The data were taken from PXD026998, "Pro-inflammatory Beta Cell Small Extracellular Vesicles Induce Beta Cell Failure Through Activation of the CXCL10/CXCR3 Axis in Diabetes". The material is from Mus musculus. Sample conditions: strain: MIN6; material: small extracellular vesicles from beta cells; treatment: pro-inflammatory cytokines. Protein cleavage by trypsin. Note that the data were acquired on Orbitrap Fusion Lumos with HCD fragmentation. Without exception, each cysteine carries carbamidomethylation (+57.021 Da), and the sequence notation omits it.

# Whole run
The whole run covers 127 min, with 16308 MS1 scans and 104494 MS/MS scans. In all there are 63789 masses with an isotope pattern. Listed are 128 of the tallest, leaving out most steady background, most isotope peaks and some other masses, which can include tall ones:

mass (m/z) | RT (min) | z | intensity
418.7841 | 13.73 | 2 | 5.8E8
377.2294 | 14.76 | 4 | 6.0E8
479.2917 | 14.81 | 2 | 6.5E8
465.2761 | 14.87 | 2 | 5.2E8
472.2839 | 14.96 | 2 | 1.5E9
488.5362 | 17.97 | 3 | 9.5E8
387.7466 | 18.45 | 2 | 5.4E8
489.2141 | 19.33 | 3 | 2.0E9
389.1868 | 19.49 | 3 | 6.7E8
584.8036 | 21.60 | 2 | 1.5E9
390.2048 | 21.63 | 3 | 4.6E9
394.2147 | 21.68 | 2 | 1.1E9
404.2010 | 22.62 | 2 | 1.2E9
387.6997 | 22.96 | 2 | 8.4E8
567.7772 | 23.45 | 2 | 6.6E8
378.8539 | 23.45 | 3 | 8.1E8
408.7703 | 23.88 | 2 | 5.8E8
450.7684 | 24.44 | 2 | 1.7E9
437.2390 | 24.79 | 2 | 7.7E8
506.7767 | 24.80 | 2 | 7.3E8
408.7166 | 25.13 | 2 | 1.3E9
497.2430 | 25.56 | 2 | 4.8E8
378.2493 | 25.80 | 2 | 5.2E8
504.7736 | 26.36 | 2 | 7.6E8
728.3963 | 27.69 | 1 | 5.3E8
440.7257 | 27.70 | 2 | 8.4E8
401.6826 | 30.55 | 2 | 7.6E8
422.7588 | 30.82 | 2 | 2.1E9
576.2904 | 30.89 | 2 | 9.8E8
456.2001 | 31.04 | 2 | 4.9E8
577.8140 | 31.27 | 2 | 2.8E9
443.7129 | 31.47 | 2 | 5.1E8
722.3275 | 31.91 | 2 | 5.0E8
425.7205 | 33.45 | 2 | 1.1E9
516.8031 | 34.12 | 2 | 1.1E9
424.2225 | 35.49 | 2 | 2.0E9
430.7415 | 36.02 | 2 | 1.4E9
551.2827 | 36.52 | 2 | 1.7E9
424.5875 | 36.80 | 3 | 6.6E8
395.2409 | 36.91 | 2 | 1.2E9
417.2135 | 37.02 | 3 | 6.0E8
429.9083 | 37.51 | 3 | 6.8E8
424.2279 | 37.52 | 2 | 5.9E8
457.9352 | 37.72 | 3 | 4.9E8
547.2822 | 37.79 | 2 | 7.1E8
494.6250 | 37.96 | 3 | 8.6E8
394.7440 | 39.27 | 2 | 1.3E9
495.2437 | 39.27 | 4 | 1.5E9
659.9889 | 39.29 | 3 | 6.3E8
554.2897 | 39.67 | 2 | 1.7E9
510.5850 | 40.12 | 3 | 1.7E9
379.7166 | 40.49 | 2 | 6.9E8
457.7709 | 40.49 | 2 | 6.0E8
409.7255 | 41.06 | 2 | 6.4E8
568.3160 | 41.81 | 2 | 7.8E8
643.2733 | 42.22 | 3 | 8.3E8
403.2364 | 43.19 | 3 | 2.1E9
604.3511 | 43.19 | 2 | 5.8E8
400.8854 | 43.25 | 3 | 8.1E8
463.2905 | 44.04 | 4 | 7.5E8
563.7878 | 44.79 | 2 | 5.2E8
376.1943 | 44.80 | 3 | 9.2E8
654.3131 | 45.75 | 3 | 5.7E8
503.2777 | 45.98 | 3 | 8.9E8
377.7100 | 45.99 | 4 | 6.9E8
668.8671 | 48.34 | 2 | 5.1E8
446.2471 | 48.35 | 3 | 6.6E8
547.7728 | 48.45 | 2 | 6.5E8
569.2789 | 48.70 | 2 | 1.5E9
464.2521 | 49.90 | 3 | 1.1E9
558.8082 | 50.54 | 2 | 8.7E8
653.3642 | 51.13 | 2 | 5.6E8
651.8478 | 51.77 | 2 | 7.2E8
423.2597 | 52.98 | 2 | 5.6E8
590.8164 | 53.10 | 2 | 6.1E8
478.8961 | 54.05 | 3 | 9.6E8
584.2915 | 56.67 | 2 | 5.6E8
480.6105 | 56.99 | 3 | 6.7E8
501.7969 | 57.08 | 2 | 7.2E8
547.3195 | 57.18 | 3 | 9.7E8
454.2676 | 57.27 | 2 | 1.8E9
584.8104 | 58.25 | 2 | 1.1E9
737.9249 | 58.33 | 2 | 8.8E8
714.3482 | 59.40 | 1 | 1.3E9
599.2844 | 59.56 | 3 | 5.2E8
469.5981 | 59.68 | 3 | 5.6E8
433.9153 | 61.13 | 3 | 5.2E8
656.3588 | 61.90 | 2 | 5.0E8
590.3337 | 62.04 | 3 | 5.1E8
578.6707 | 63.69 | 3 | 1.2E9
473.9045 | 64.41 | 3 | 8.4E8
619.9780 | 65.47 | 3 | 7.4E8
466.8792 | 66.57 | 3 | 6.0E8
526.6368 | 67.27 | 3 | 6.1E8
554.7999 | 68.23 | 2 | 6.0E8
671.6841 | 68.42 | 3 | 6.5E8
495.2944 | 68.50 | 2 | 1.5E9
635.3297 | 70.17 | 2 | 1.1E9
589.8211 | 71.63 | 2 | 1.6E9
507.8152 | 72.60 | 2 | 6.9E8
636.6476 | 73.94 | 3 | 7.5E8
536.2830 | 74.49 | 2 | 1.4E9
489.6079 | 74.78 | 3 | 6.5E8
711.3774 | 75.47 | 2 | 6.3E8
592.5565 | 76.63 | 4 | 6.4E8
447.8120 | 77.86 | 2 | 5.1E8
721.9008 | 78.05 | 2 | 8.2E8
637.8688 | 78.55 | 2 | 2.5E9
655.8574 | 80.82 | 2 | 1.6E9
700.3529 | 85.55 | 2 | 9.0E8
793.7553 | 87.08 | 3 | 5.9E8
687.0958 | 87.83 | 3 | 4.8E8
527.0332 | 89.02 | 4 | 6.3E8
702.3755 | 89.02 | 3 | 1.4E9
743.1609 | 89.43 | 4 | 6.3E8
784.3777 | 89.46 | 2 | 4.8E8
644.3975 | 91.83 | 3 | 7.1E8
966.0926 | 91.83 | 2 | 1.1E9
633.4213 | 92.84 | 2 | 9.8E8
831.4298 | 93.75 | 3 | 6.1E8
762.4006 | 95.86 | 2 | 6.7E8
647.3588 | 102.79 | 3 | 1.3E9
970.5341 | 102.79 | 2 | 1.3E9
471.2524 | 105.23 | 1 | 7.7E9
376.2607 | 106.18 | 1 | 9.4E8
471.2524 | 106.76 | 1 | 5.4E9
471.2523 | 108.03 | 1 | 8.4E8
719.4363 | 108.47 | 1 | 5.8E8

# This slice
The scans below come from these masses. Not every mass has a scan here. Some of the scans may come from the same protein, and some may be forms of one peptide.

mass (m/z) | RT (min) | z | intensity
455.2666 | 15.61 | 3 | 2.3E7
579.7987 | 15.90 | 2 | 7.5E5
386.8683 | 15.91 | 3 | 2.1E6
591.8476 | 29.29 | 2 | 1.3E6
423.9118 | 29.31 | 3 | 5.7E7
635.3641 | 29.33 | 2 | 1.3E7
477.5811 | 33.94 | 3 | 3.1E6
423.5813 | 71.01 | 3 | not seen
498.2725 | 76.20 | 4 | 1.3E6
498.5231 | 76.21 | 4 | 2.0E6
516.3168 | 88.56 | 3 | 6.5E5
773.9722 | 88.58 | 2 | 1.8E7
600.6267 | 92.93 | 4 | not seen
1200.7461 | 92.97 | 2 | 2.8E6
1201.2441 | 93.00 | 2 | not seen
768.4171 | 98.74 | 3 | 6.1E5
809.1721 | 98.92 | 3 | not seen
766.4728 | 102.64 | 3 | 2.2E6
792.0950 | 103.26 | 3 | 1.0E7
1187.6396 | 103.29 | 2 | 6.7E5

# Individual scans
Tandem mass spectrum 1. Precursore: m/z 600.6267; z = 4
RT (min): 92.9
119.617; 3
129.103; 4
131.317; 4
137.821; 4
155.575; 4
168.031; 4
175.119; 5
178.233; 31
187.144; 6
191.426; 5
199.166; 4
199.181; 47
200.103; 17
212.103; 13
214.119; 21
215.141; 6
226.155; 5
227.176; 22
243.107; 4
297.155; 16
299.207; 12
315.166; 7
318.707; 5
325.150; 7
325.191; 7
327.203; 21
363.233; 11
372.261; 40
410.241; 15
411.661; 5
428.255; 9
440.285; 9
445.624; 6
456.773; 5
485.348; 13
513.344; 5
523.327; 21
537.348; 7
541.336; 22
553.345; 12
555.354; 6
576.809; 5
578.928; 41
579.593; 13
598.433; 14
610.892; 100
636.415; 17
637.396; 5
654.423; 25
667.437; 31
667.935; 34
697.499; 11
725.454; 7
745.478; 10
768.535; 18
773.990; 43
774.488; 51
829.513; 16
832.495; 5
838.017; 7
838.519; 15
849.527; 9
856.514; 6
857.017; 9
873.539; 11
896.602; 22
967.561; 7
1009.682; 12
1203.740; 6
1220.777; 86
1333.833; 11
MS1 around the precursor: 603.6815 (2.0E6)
Match: LLGGVTIAQGGVLPNIQAVLLPKK
Confidence: firm
Runners-up: none
Labelled peaks: y3 372.26; y4 485.35; y5 598.43; y6 697.50; y7 768.54; y8 896.60; y9 1009.68; y11 1220.78; y11(2+) 610.89; y12(2+) 667.44; y14(2+) 745.48; y15(2+) 773.99; y16(2+) 838.02; y17(2+) 873.54; b2 227.18; b5 440.29; b6 541.34; b7 654.42; b8 725.45; b11 967.56; y1-H2O 129.10; y11-NH3 1203.74; y16-NH3(2+) 829.51; b6-H2O 523.33; b7-H2O 636.42; a2 199.18; a6 513.34; int TI-CO 187.14; int AQ 200.10; int PN 212.10; int GGV 214.12; int TI 215.14; int PK 226.16; int GGVT 315.17; int LPN 325.19; int LGGV 327.20; y12(2+) 13C 667.94; y15(2+) 13C 774.49; y16(2+) 13C 838.52

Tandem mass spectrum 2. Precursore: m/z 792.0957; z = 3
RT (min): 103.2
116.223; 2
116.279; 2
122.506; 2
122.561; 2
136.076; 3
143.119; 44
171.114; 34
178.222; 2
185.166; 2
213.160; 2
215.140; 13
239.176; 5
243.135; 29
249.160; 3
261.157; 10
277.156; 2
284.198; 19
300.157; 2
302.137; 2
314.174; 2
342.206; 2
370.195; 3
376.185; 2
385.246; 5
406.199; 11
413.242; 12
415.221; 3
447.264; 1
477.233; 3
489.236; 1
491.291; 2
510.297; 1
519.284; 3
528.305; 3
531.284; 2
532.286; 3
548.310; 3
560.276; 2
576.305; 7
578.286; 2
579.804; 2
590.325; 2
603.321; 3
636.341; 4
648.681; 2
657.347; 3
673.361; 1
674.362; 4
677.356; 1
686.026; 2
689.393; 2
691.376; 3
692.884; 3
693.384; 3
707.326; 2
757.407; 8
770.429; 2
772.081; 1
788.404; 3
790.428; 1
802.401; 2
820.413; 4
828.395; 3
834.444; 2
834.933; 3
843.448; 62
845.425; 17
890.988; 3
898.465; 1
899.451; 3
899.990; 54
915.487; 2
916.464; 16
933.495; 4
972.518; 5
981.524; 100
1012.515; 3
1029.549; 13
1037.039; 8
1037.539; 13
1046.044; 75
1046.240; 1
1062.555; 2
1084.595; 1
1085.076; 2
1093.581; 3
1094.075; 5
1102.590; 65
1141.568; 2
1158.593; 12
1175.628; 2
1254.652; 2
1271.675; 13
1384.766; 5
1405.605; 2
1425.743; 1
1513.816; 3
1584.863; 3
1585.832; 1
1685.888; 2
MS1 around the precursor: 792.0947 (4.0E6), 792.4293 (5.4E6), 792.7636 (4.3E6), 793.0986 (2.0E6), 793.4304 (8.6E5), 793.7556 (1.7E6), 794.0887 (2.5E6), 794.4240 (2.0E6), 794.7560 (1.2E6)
Match: AVLEYLTAEILELAGNAARDNK
Confidence: firm
Runners-up: none
Labelled peaks: y2 261.16; y3 376.19; y4 532.29; y5 603.32; y6 674.36; y7 788.40; y8 845.43; y9 916.46; y10 1029.55; y11 1158.59; y11(2+) 579.80; y12 1271.68; y12(2+) 636.34; y13 1384.77; y13(2+) 692.88; y14 1513.82; y14(2+) 757.41; y16 1685.89; y16(2+) 843.45; y17(2+) 899.99; y18(2+) 981.52; y19(2+) 1046.04; y20(2+) 1102.59; b2 171.11; b3 284.20; b4 413.24; b5 576.31; b6 689.39; y8-NH3 828.40; y10-NH3 1012.52; y11-NH3 1141.57; y12-NH3 1254.65; y16-H2O(2+) 834.44; y16-NH3(2+) 834.93; y17-H2O(2+) 890.99; y19-H2O(2+) 1037.04; y19-NH3(2+) 1037.54; y20-H2O(2+) 1093.58; y20-NH3(2+) 1094.08; a2 143.12; a4 385.25; a5 548.31; int VL-CO 185.17; int VL 213.16; int LT 215.14; int LE 243.14; int YL-CO 249.16; int YL 277.16; int TAE 302.14; int AEI 314.17; int VLE 342.21; int LEY 406.20; int LTAE 415.22; int LEYL 519.28; immonium Y 136.08; y13(2+) 13C 693.38

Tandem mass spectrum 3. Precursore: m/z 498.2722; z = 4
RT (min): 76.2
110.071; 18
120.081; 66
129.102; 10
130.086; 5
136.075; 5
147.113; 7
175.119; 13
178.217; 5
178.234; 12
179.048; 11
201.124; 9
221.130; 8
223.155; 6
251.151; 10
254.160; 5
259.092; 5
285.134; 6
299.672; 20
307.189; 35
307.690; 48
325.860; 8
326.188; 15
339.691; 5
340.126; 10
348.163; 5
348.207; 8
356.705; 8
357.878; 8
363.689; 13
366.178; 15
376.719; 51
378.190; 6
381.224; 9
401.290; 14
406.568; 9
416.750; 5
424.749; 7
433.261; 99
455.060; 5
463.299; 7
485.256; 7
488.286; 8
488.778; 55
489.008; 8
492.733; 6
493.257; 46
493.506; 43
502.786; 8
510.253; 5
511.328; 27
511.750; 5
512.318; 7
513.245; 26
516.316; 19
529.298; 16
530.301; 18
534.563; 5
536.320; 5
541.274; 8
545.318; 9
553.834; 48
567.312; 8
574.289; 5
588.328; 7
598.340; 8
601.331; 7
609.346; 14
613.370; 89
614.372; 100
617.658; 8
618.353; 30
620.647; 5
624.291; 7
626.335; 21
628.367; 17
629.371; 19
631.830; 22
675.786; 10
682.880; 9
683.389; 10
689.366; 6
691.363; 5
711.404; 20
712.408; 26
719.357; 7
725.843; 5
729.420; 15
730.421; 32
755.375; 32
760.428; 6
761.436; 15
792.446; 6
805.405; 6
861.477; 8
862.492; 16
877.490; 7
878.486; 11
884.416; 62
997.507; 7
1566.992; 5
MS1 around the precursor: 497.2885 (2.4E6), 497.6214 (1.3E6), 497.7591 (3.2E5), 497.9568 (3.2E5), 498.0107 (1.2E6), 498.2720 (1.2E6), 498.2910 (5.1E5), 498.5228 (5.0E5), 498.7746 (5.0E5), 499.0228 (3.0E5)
Match: DLHFLEELQLGHNRLR
Confidence: good
Runners-up: DLHFLEELQLGHNRIR - speculative
Labelled peaks under the best match: y1 175.12; y5(2+) 348.21; y6(2+) 376.72; y7(2+) 433.26; y9(2+) 553.83; y10(2+) 618.35; y11(2+) 682.88; b3 366.18; b4 513.25; b5 626.34; b6 755.38; b6(2+) 378.19; b7 884.42; b8 997.51; y5-NH3(2+) 339.69; y7-NH3(2+) 424.75; y8-NH3(2+) 488.78; y9-NH3(2+) 545.32; y10-H2O(2+) 609.35; y12-H2O(2+) 730.42; b3-H2O 348.16; a2 201.12; a4 485.26; a5 598.34; immonium H 110.07; immonium F 120.08
Another precursor seems to contribute: KELSAVTFPDIIR, 3+, precursor 496.95. Ions: y3 401.29; y4 516.32; b5 529.30; y5 613.37; b6 628.37; b7 729.42

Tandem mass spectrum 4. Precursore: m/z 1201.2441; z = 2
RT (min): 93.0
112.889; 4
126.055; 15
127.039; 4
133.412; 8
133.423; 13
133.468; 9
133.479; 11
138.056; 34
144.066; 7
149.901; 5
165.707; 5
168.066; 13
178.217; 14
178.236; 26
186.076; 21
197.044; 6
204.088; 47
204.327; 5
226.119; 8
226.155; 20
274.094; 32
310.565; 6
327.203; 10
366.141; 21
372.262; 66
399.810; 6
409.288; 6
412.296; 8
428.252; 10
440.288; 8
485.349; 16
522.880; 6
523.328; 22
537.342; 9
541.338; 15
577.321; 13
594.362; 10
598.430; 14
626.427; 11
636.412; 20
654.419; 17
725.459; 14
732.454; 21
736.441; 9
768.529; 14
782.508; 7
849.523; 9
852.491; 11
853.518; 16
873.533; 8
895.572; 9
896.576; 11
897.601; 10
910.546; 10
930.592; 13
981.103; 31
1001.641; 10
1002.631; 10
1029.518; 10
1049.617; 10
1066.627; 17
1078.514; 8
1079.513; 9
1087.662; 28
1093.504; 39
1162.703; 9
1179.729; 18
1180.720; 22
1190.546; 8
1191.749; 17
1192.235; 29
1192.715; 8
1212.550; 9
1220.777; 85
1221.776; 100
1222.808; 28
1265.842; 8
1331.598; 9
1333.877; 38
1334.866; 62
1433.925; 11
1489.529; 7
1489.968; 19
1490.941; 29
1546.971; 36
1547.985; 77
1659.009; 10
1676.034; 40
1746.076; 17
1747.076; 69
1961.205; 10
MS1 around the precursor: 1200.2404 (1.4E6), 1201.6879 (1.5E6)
Match: LLGGVTIAQGGVLPN(+0.98)IQAVLLPKK as its M+1 isotope
Confidence: tentative
Runners-up: LLGGVTIAQGGVLPNIQ(+0.98)AVLLPKK as its M+1 isotope - speculative; LLGGVTIAQGGVLPNIQAVLLPKK as its M+2 isotope - speculative
Labelled peaks under the best match: y3 372.26; y4 485.35; y5 598.43; y7 768.53; y8 896.58; y11 1221.78; y12 1334.87; y13 1433.93; y14 1490.94; y15 1547.99; y16 1676.03; y17 1747.08; y18(2+) 930.59; y19 1961.21; y19(2+) 981.10; y22(2+) 1087.66; b5 440.29; b6 541.34; b7 654.42; b8 725.46; b9 853.52; b10 910.55; b12 1066.63; b13 1179.73; y16-NH3 1659.01; b6-H2O 523.33; b7-H2O 636.41; b12-NH3 1049.62; b13-NH3 1162.70; a5 412.30; a7 626.43; parent-H2O(2+) 1191.75; parent-NH3(2+) 1192.24; int PK 226.16; int LGGV 327.20

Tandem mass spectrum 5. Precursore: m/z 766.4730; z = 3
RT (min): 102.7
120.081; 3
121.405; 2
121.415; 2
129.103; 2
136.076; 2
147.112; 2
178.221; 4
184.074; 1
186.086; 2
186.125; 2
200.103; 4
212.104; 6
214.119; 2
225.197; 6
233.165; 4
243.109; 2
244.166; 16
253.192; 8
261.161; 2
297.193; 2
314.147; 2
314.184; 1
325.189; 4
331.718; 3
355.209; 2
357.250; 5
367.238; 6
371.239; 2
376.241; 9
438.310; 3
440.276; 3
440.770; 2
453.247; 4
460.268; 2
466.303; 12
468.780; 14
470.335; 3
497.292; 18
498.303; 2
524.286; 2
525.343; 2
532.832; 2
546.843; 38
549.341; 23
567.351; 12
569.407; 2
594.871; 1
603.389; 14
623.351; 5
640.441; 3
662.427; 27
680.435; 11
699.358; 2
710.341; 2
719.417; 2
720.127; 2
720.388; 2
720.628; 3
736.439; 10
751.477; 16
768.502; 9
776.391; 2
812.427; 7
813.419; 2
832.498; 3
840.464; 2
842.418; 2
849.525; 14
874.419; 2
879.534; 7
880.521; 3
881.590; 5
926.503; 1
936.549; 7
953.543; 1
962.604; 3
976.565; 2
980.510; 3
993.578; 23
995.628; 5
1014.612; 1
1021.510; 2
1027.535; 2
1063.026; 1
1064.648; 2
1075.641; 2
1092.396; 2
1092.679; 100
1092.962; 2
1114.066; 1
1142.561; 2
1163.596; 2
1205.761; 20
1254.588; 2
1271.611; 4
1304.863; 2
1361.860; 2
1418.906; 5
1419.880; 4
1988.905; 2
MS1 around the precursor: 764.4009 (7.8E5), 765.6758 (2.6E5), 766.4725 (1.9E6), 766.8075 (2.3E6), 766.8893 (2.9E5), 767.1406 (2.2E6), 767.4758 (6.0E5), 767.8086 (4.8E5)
Match: (+26.02)-LLGGVTIAQGGVLPNIQAVLLPK
Confidence: good
Runners-up: none
Labelled peaks: y1 147.11; y2 244.17; y3 357.25; y4 470.34; y5 569.41; y6 640.44; y7 768.50; y8 881.59; y9 995.63; y10 1092.68; y10(2+) 546.84; y11 1205.76; y11(2+) 603.39; y13 1361.86; b2 253.19; b4 367.24; b5 466.30; b6 567.35; b7 680.44; b8 751.48; b9 879.53; b10 936.55; b11 993.58; y1-H2O 129.10; y7-NH3(2+) 376.24; y11-NH3(2+) 594.87; b6-H2O 549.34; b7-H2O 662.43; a2 225.20; a5 438.31; int QG 186.09; int AQ 200.10; int PN 212.10; int GGV 214.12; int QGG 243.11; int AQGG 314.15; int LPN 325.19; int PNIQ 453.25; int PNIQA 524.29; int PNIQAV 623.35

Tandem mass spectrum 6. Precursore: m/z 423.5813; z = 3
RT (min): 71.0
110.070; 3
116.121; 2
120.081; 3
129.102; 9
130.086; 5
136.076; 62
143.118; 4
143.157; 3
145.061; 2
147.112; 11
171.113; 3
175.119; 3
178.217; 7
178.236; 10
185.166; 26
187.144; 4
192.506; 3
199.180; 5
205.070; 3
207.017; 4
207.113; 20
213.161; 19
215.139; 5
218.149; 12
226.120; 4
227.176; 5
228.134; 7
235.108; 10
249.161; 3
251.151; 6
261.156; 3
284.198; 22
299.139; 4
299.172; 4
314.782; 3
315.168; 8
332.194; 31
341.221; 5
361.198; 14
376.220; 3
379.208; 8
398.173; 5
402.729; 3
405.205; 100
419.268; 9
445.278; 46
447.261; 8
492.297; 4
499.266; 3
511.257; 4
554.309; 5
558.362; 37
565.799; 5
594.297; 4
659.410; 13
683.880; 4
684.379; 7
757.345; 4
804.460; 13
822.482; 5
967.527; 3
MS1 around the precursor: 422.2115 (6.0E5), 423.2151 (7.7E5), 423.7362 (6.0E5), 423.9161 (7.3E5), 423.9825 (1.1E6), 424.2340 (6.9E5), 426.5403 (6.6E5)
Match: LVAYYTLINAK
Confidence: firm
Runners-up: none
Labelled peaks: y1 147.11; y2 218.15; y3 332.19; y4 445.28; y5 558.36; y6 659.41; y7 822.48; b2 213.16; b3 284.20; b4 447.26; y1-H2O 129.10; y1-NH3 130.09; y3-NH3 315.17; y7-H2O 804.46; y7-H2O(2+) 402.73; y8-H2O 967.53; a2 185.17; a4 419.27; int VA-CO 143.12; int VA 171.11; int TL-CO 187.14; int LI-CO 199.18; int AY-CO 207.11; int TL 215.14; int LI 227.18; int IN 228.13; int AY 235.11; int INA 299.17; int LIN 341.22; int AYY 398.17; immonium Y 136.08

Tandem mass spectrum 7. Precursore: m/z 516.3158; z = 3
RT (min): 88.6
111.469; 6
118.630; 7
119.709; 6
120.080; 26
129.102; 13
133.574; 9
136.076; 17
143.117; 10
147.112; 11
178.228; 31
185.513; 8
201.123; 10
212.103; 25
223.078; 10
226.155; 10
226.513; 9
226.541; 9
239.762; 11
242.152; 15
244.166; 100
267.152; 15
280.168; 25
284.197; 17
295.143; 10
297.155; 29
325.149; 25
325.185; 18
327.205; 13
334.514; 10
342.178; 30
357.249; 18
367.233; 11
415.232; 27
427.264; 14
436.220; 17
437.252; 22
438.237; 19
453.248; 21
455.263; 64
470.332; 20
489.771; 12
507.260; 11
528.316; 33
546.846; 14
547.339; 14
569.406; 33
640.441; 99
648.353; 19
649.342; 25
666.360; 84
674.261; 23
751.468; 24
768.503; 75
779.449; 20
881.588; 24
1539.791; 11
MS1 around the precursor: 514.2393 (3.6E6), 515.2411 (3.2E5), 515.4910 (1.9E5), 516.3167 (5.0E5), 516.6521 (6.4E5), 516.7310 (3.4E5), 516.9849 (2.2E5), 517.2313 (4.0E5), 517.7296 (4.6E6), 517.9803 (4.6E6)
Compared with scan 5, this peptide measures about 750.47 Da lighter. The peaks in common include scan 5's y2, y3, y4, y5, y6, y7, y8 and y10(2+).
Match: QGGVLPNIQAVLLPK
Confidence: firm
Runners-up: none
Labelled peaks: y1 147.11; y2 244.17; y3 357.25; y4 470.33; y5 569.41; y6 640.44; y7 768.50; y8 881.59; y10(2+) 546.85; b4 342.18; b5 455.26; b7 666.36; b8 779.45; y1-H2O 129.10; y2-H2O 226.16; y7-NH3 751.47; b4-NH3 325.15; b5-H2O 437.25; b5-NH3 438.24; b7-H2O 648.35; b7-NH3 649.34; int PN 212.10; int IQ 242.15; int AVL 284.20; int GGVL 327.21; int GVLP 367.23; int PNIQ 453.25

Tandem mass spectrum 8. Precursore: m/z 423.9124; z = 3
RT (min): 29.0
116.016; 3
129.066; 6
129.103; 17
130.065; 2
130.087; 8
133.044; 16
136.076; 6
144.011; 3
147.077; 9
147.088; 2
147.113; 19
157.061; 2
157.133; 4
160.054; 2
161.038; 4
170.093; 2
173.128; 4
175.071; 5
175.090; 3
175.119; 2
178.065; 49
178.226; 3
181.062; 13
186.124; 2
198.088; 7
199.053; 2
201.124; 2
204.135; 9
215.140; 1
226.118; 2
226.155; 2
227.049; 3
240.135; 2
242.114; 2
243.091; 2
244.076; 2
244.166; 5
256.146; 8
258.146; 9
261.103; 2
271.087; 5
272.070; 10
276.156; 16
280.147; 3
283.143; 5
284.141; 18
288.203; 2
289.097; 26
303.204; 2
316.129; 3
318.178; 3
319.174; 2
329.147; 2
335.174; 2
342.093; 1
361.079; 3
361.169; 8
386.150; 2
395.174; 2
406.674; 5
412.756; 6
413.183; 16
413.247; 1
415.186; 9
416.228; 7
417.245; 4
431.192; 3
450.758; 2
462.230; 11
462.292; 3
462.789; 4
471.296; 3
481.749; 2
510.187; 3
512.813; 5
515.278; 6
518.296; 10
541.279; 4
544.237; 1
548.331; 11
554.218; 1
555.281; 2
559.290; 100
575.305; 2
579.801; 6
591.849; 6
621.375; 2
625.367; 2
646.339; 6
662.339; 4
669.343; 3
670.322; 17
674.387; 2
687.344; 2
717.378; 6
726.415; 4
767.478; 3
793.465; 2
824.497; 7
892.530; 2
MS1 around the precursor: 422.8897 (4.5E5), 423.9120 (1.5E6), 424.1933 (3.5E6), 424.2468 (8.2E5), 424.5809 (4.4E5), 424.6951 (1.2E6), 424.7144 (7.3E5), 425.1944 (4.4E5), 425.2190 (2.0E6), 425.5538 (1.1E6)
Match: SSATVGPKAPAVGK
Confidence: good
Runners-up: none
Labelled peaks: y1 147.11; y2 204.14; y3 303.20; y5 471.30; y8 767.48; y9 824.50; y9(2+) 412.76; y10(2+) 462.29; y11(2+) 512.81; y12(2+) 548.33; y13(2+) 591.85; b2 175.07; y1-H2O 129.10; y1-NH3 130.09; y2-H2O 186.12; b2-H2O 157.06; b4-H2O 329.15; a2 147.08; y10(2+) 13C 462.79

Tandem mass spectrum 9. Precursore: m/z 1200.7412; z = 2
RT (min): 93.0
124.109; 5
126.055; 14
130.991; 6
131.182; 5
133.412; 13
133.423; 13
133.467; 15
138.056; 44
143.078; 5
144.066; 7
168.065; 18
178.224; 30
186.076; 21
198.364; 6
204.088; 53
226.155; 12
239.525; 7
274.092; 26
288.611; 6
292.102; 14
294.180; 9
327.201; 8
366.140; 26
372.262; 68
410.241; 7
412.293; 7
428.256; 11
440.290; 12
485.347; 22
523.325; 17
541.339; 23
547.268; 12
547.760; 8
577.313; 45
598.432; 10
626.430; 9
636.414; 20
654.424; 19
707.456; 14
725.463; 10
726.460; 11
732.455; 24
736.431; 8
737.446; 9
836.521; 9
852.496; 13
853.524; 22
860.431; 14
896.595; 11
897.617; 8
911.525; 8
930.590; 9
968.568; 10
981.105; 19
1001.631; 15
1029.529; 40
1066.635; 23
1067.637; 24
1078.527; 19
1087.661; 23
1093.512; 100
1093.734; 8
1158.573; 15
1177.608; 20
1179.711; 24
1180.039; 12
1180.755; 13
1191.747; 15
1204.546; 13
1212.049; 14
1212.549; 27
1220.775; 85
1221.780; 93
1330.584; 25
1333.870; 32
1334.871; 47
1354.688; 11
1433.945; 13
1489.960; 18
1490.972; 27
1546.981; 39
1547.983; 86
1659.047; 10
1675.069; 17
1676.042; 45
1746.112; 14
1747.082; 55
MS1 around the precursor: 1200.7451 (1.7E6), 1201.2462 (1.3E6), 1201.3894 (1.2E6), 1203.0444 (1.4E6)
Relative to scan 1, this peptide measures about 0.99 Da heavier. Recurring here: that scan's b6, b7, b8, y3, y4, y5, y8 and y11. Moved by the same mass: that scan's b11 to 968.57.
Match: LLGGVTIAQ(+0.98)GGVLPNIQAVLLPKK
Confidence: fair
Runners-up: LLGGVTIAQGGVLPN(+0.98)IQAVLLPKK - speculative
Labelled peaks under the best match: y3 372.26; y4 485.35; y5 598.43; y8 896.60; y11 1220.78; y12 1333.87; y14 1489.96; y15 1546.98; y16 1676.04; y17 1747.08; y18(2+) 930.59; y19(2+) 981.11; y22(2+) 1087.66; b5 440.29; b6 541.34; b7 654.42; b8 725.46; b10 911.53; b11 968.57; b12 1067.64; b6-H2O 523.33; b7-H2O 636.41; b8-H2O 707.46; a5 412.29; a7 626.43; parent-H2O(2+) 1191.75; y11 13C 1221.78; y12 13C 1334.87; y14 13C 1490.97

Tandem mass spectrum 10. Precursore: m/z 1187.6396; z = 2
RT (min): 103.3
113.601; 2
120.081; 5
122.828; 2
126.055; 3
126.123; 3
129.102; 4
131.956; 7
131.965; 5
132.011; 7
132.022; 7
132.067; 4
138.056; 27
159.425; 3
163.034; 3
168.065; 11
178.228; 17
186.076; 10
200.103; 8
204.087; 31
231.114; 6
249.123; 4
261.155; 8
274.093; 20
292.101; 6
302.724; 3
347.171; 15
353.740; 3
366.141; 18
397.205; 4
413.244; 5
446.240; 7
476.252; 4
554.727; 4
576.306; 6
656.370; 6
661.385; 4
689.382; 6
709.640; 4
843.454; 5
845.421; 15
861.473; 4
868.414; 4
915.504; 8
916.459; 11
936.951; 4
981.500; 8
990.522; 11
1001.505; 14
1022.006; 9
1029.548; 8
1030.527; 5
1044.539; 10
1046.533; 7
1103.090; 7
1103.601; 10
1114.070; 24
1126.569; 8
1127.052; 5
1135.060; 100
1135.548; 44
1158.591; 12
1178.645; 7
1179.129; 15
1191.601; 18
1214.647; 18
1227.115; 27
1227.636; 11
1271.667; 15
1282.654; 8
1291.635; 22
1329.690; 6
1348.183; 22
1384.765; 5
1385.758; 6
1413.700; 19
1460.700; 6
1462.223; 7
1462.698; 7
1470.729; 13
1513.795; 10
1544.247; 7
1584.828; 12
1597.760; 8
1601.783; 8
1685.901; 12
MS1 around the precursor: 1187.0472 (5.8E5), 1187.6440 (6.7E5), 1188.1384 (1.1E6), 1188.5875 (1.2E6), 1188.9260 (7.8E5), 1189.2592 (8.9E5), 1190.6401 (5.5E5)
The same neutral mass as scan 2, at another charge and at about the same time. Shared peaks include scan 2's y9, y10, y11, y12, y13, y14, y16 and y16(2+).
Match: AVLEYLTAEILELAGNAARDNK
Confidence: firm
Runners-up: none
Labelled peaks: y2 261.16; y8 845.42; y9 916.46; y10 1029.55; y11 1158.59; y12 1271.67; y13 1384.77; y14 1513.80; y15 1584.83; y16 1685.90; y16(2+) 843.45; y18(2+) 981.50; b4 413.24; b5 576.31; b6 689.38; b8 861.47; b9 990.52; b10 1103.60; y1-H2O 129.10; parent-H2O(2+) 1178.65; parent-NH3(2+) 1179.13; y13 13C 1385.76

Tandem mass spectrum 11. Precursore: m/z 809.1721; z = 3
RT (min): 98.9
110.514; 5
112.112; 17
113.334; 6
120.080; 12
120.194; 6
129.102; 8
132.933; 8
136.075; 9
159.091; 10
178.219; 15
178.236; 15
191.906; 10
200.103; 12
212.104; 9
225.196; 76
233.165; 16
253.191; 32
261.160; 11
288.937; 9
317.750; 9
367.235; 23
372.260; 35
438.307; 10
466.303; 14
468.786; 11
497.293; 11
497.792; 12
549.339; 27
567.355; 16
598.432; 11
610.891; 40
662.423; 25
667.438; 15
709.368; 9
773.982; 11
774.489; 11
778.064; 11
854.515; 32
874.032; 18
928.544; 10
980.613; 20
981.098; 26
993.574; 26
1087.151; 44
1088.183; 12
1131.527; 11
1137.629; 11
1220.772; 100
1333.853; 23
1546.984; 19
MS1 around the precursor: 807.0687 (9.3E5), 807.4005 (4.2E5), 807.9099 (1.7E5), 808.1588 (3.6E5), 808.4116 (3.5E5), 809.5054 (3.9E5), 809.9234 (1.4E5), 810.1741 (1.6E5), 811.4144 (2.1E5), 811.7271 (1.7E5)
Match: (+26.02)-LLGGVTIAQGGVLPNIQAVLLPKK
Confidence: speculative
Runners-up: none
Labelled peaks: y3 372.26; y5 598.43; y11 1220.77; y11(2+) 610.89; y12 1333.85; y12(2+) 667.44; y15 1546.98; y15(2+) 773.98; y19(2+) 980.61; y22(2+) 1087.15; b2 253.19; b4 367.24; b5 466.30; b6 567.36; b11 993.57; y1-H2O 129.10; b6-H2O 549.34; b7-H2O 662.42; a1 112.11; a2 225.20; a5 438.31; int AQ 200.10; int PN 212.10; y15(2+) 13C 774.49

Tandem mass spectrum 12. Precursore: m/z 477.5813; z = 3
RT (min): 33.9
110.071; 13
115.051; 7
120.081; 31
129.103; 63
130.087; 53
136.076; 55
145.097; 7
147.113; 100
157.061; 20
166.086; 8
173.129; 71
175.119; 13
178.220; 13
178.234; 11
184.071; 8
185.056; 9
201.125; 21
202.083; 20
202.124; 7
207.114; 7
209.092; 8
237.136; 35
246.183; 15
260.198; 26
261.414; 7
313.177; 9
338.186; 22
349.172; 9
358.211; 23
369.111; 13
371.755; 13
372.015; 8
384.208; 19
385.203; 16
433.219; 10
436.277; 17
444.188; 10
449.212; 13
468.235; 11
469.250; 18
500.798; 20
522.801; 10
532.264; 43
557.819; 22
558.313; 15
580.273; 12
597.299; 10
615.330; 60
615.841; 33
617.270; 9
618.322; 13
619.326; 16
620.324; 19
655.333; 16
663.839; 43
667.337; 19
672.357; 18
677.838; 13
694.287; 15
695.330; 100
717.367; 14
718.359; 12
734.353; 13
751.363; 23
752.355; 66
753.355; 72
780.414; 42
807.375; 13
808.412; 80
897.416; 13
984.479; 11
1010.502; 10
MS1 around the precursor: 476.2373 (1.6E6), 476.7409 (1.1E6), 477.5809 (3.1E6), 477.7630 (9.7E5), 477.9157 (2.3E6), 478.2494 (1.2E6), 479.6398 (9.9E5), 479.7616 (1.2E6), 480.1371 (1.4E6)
Match: SNDNEERLQVVK
Confidence: firm
Runners-up: none
Labelled peaks: y1 147.11; y2 246.18; y3(2+) 173.13; y6(2+) 371.76; y7(2+) 436.28; y8(2+) 500.80; y9(2+) 557.82; y10(2+) 615.33; y11(2+) 672.36; b2 202.08; y1-H2O 129.10; y1-NH3 130.09; y11-NH3(2+) 663.84; b2-H2O 184.07; b2-NH3 185.06

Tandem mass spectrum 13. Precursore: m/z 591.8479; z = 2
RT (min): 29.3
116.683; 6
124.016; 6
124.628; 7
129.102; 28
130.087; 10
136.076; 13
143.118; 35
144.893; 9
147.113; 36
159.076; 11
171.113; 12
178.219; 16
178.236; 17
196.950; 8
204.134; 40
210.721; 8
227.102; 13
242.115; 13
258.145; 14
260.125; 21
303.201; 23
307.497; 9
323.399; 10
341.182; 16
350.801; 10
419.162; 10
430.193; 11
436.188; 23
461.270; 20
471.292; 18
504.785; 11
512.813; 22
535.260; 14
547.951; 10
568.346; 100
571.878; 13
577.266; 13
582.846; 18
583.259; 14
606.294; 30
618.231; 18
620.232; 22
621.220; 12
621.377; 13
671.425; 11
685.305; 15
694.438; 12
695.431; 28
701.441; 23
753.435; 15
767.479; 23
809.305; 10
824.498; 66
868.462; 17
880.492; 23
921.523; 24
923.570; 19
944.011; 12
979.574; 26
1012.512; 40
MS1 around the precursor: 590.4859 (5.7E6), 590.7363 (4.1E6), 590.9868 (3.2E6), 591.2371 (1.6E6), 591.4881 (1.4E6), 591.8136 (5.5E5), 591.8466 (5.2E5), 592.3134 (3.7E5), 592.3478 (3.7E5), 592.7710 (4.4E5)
Relative to scan 8, this peptide measures about 87.03 Da lighter. The two peak together, so the shorter may have broken off the longer in the ion source. Shared peaks include that scan's y1, y2, y3, y5, y8, y9 and y11(2+).
Match: SATVGPKAPAVGK
Confidence: firm
Runners-up: none
Labelled peaks: y1 147.11; y2 204.13; y3 303.20; y5 471.29; y8 767.48; y9 824.50; y10 923.57; y11(2+) 512.81; b2 159.08; b3 260.13; b10 880.49; b11 979.57; y1-H2O 129.10; y1-NH3 130.09; b3-H2O 242.12; b4-H2O 341.18; parent-H2O(2+) 582.85; int TVG 258.15

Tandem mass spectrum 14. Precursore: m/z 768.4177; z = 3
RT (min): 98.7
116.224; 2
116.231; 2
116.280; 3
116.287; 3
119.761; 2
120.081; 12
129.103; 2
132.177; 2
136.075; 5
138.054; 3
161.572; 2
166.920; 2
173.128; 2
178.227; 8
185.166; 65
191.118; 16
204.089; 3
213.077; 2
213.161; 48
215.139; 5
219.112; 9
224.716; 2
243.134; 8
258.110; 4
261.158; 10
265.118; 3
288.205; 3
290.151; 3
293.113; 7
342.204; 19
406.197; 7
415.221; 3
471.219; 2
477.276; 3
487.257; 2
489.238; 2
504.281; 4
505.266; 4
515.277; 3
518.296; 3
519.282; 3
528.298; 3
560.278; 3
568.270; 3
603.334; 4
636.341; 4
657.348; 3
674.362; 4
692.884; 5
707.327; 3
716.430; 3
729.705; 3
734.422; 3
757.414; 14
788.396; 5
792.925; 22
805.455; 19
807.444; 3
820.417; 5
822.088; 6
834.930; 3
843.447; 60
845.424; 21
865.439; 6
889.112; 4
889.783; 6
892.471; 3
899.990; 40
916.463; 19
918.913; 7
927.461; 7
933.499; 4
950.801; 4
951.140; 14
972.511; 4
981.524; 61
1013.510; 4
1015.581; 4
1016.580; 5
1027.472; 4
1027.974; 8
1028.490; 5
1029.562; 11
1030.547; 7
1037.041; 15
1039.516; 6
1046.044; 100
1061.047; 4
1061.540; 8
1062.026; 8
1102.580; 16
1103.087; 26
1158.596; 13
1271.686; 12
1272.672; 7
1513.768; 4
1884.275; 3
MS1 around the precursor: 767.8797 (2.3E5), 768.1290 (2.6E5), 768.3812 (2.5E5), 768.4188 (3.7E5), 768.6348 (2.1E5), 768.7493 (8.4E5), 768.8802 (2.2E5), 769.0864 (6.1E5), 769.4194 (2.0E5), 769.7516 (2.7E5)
Compared with scan 10, the neutral mass is about 71.03 Da lighter. Recurring here: scan 10's y2, y8, y9, y11, y12 and y16(2+). Moved by the same mass: that scan's b4 to 342.20 (b3 here), b5 to 505.27 (b4 here).
Match: VLEYLTAEILELAGNAARDNK
Confidence: firm
Runners-up: none
Labelled peaks: y2 261.16; y6 674.36; y7 788.40; y8 845.42; y9 916.46; y10(2+) 515.28; y11 1158.60; y12 1271.69; y12(2+) 636.34; y13(2+) 692.88; y14(2+) 757.41; y15(2+) 792.93; y16(2+) 843.45; y17(2+) 899.99; y18(2+) 981.52; y19(2+) 1046.04; y20(2+) 1102.58; b2 213.16; b3 342.20; b4 505.27; y1-H2O 129.10; y16-NH3(2+) 834.93; y18-H2O(2+) 972.51; y19-H2O(2+) 1037.04; b4-H2O 487.26; a2 185.17; a4 477.28; int LT 215.14; int LE 243.13; int EY-CO 265.12; int EY 293.11; int LEY 406.20; int LTAE 415.22; int LEYL 519.28; immonium Y 136.08; y20(2+) 13C 1103.09

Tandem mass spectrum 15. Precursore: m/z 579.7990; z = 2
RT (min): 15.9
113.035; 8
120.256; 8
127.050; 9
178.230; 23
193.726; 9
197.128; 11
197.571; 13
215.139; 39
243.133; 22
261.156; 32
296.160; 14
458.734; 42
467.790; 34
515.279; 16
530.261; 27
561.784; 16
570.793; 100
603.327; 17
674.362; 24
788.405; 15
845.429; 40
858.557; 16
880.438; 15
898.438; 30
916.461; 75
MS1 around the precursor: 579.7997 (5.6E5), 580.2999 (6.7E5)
Relative to scan 14, the neutral mass is about 1144.65 Da lighter. The peaks in common include that scan's y2, y6, y7, y8, y9 and y10(2+).
Match: ELAGNAARDNK
Confidence: firm
Runners-up: none
Labelled peaks: y2 261.16; y5 603.33; y6 674.36; y7 788.41; y8 845.43; y9 916.46; y9(2+) 458.73; y10(2+) 515.28; b2 243.13; b9 898.44; b3-H2O 296.16; b9-H2O 880.44; a2 215.14; parent-H2O(2+) 570.79

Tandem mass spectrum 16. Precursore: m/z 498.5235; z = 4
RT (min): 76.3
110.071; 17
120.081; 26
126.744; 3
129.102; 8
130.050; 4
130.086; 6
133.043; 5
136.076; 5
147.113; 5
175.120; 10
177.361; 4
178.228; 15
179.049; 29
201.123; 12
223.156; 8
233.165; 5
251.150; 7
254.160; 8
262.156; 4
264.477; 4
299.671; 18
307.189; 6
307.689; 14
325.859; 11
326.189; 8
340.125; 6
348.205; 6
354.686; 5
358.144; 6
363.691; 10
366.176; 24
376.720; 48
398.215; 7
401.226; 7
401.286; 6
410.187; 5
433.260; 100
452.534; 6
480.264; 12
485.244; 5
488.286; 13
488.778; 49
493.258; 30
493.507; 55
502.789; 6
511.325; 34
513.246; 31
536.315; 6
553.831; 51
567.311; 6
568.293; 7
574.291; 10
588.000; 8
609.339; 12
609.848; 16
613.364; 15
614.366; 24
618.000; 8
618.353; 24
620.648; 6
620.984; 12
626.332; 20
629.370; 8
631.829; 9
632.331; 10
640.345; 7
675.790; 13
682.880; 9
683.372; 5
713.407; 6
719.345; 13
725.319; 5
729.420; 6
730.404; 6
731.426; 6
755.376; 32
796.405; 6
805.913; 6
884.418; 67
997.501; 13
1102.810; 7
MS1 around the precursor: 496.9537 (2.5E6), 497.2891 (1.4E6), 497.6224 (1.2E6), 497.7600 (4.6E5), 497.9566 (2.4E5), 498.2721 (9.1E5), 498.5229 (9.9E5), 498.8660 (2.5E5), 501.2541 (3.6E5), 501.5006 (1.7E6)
Match: DLHFLEELQLGHNRLR as its M+1 isotope
Confidence: good
Runners-up: none
Labelled peaks: y1 175.12; y5(2+) 348.21; y6(2+) 376.72; y7(2+) 433.26; y9(2+) 553.83; y10(2+) 618.35; y11(2+) 682.88; b3 366.18; b4 513.25; b5 626.33; b6 755.38; b7 884.42; b8 997.50; b14(3+) 568.29; y8-NH3(2+) 488.78; y10-NH3(2+) 609.85; y12-H2O(2+) 730.40; a2 201.12; int LH-CO 223.16; int LH 251.15; immonium H 110.07; immonium F 120.08

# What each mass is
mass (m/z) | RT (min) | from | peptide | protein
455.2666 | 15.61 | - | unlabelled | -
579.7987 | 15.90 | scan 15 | ELAGNAARDNK | H2ax (or a close relative)
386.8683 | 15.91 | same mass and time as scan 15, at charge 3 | ELAGNAARDNK | H2ax (or a close relative)
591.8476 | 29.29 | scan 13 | SATVGPKAPAVGK | H2ax
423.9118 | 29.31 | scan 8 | SSATVGPKAPAVGK | H2ax
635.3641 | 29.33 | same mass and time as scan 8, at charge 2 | SSATVGPKAPAVGK | H2ax
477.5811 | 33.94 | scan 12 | SNDNEERLQVVK | Pds5b
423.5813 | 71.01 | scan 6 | LVAYYTLINAK | -
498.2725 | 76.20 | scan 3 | DLHFLEELQLGHNRLR | -
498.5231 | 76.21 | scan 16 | DLHFLEELQLGHNRLR as its M+1 isotope | -
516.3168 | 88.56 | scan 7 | QGGVLPNIQAVLLPK | H2ax (or a close relative)
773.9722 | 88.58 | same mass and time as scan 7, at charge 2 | QGGVLPNIQAVLLPK | H2ax (or a close relative)
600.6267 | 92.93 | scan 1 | LLGGVTIAQGGVLPNIQAVLLPKK | H2ax (or a close relative)
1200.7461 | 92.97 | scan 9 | LLGGVTIAQ(+0.98)GGVLPNIQAVLLPKK (site uncertain) | H2ax (or a close relative)
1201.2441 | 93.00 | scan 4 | LLGGVTIAQGGVLPN(+0.98)IQAVLLPKK as its M+1 isotope (uncertain) | H2ax (or a close relative)
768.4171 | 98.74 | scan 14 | VLEYLTAEILELAGNAARDNK | H2ax (or a close relative)
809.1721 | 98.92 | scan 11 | (+26.02)-LLGGVTIAQGGVLPNIQAVLLPKK (only a guess) | H2ax (or a close relative), if the peptide is right
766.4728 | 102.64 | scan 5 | (+26.02)-LLGGVTIAQGGVLPNIQAVLLPK | H2ax (or a close relative)
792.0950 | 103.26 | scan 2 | AVLEYLTAEILELAGNAARDNK | H2ax (or a close relative)
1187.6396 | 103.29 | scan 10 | AVLEYLTAEILELAGNAARDNK | H2ax (or a close relative)

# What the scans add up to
- Scans 1, 2, 4, 5, 7, 8, 9, 10, 13, 14 and 15: 8 peptides of Histone H2AX (H2ax, P27661). These scans cover residues 54-75 and 97-134 of its 143 residues. 6 of the peptides could also come from a close relative. Scan 11 may belong here too.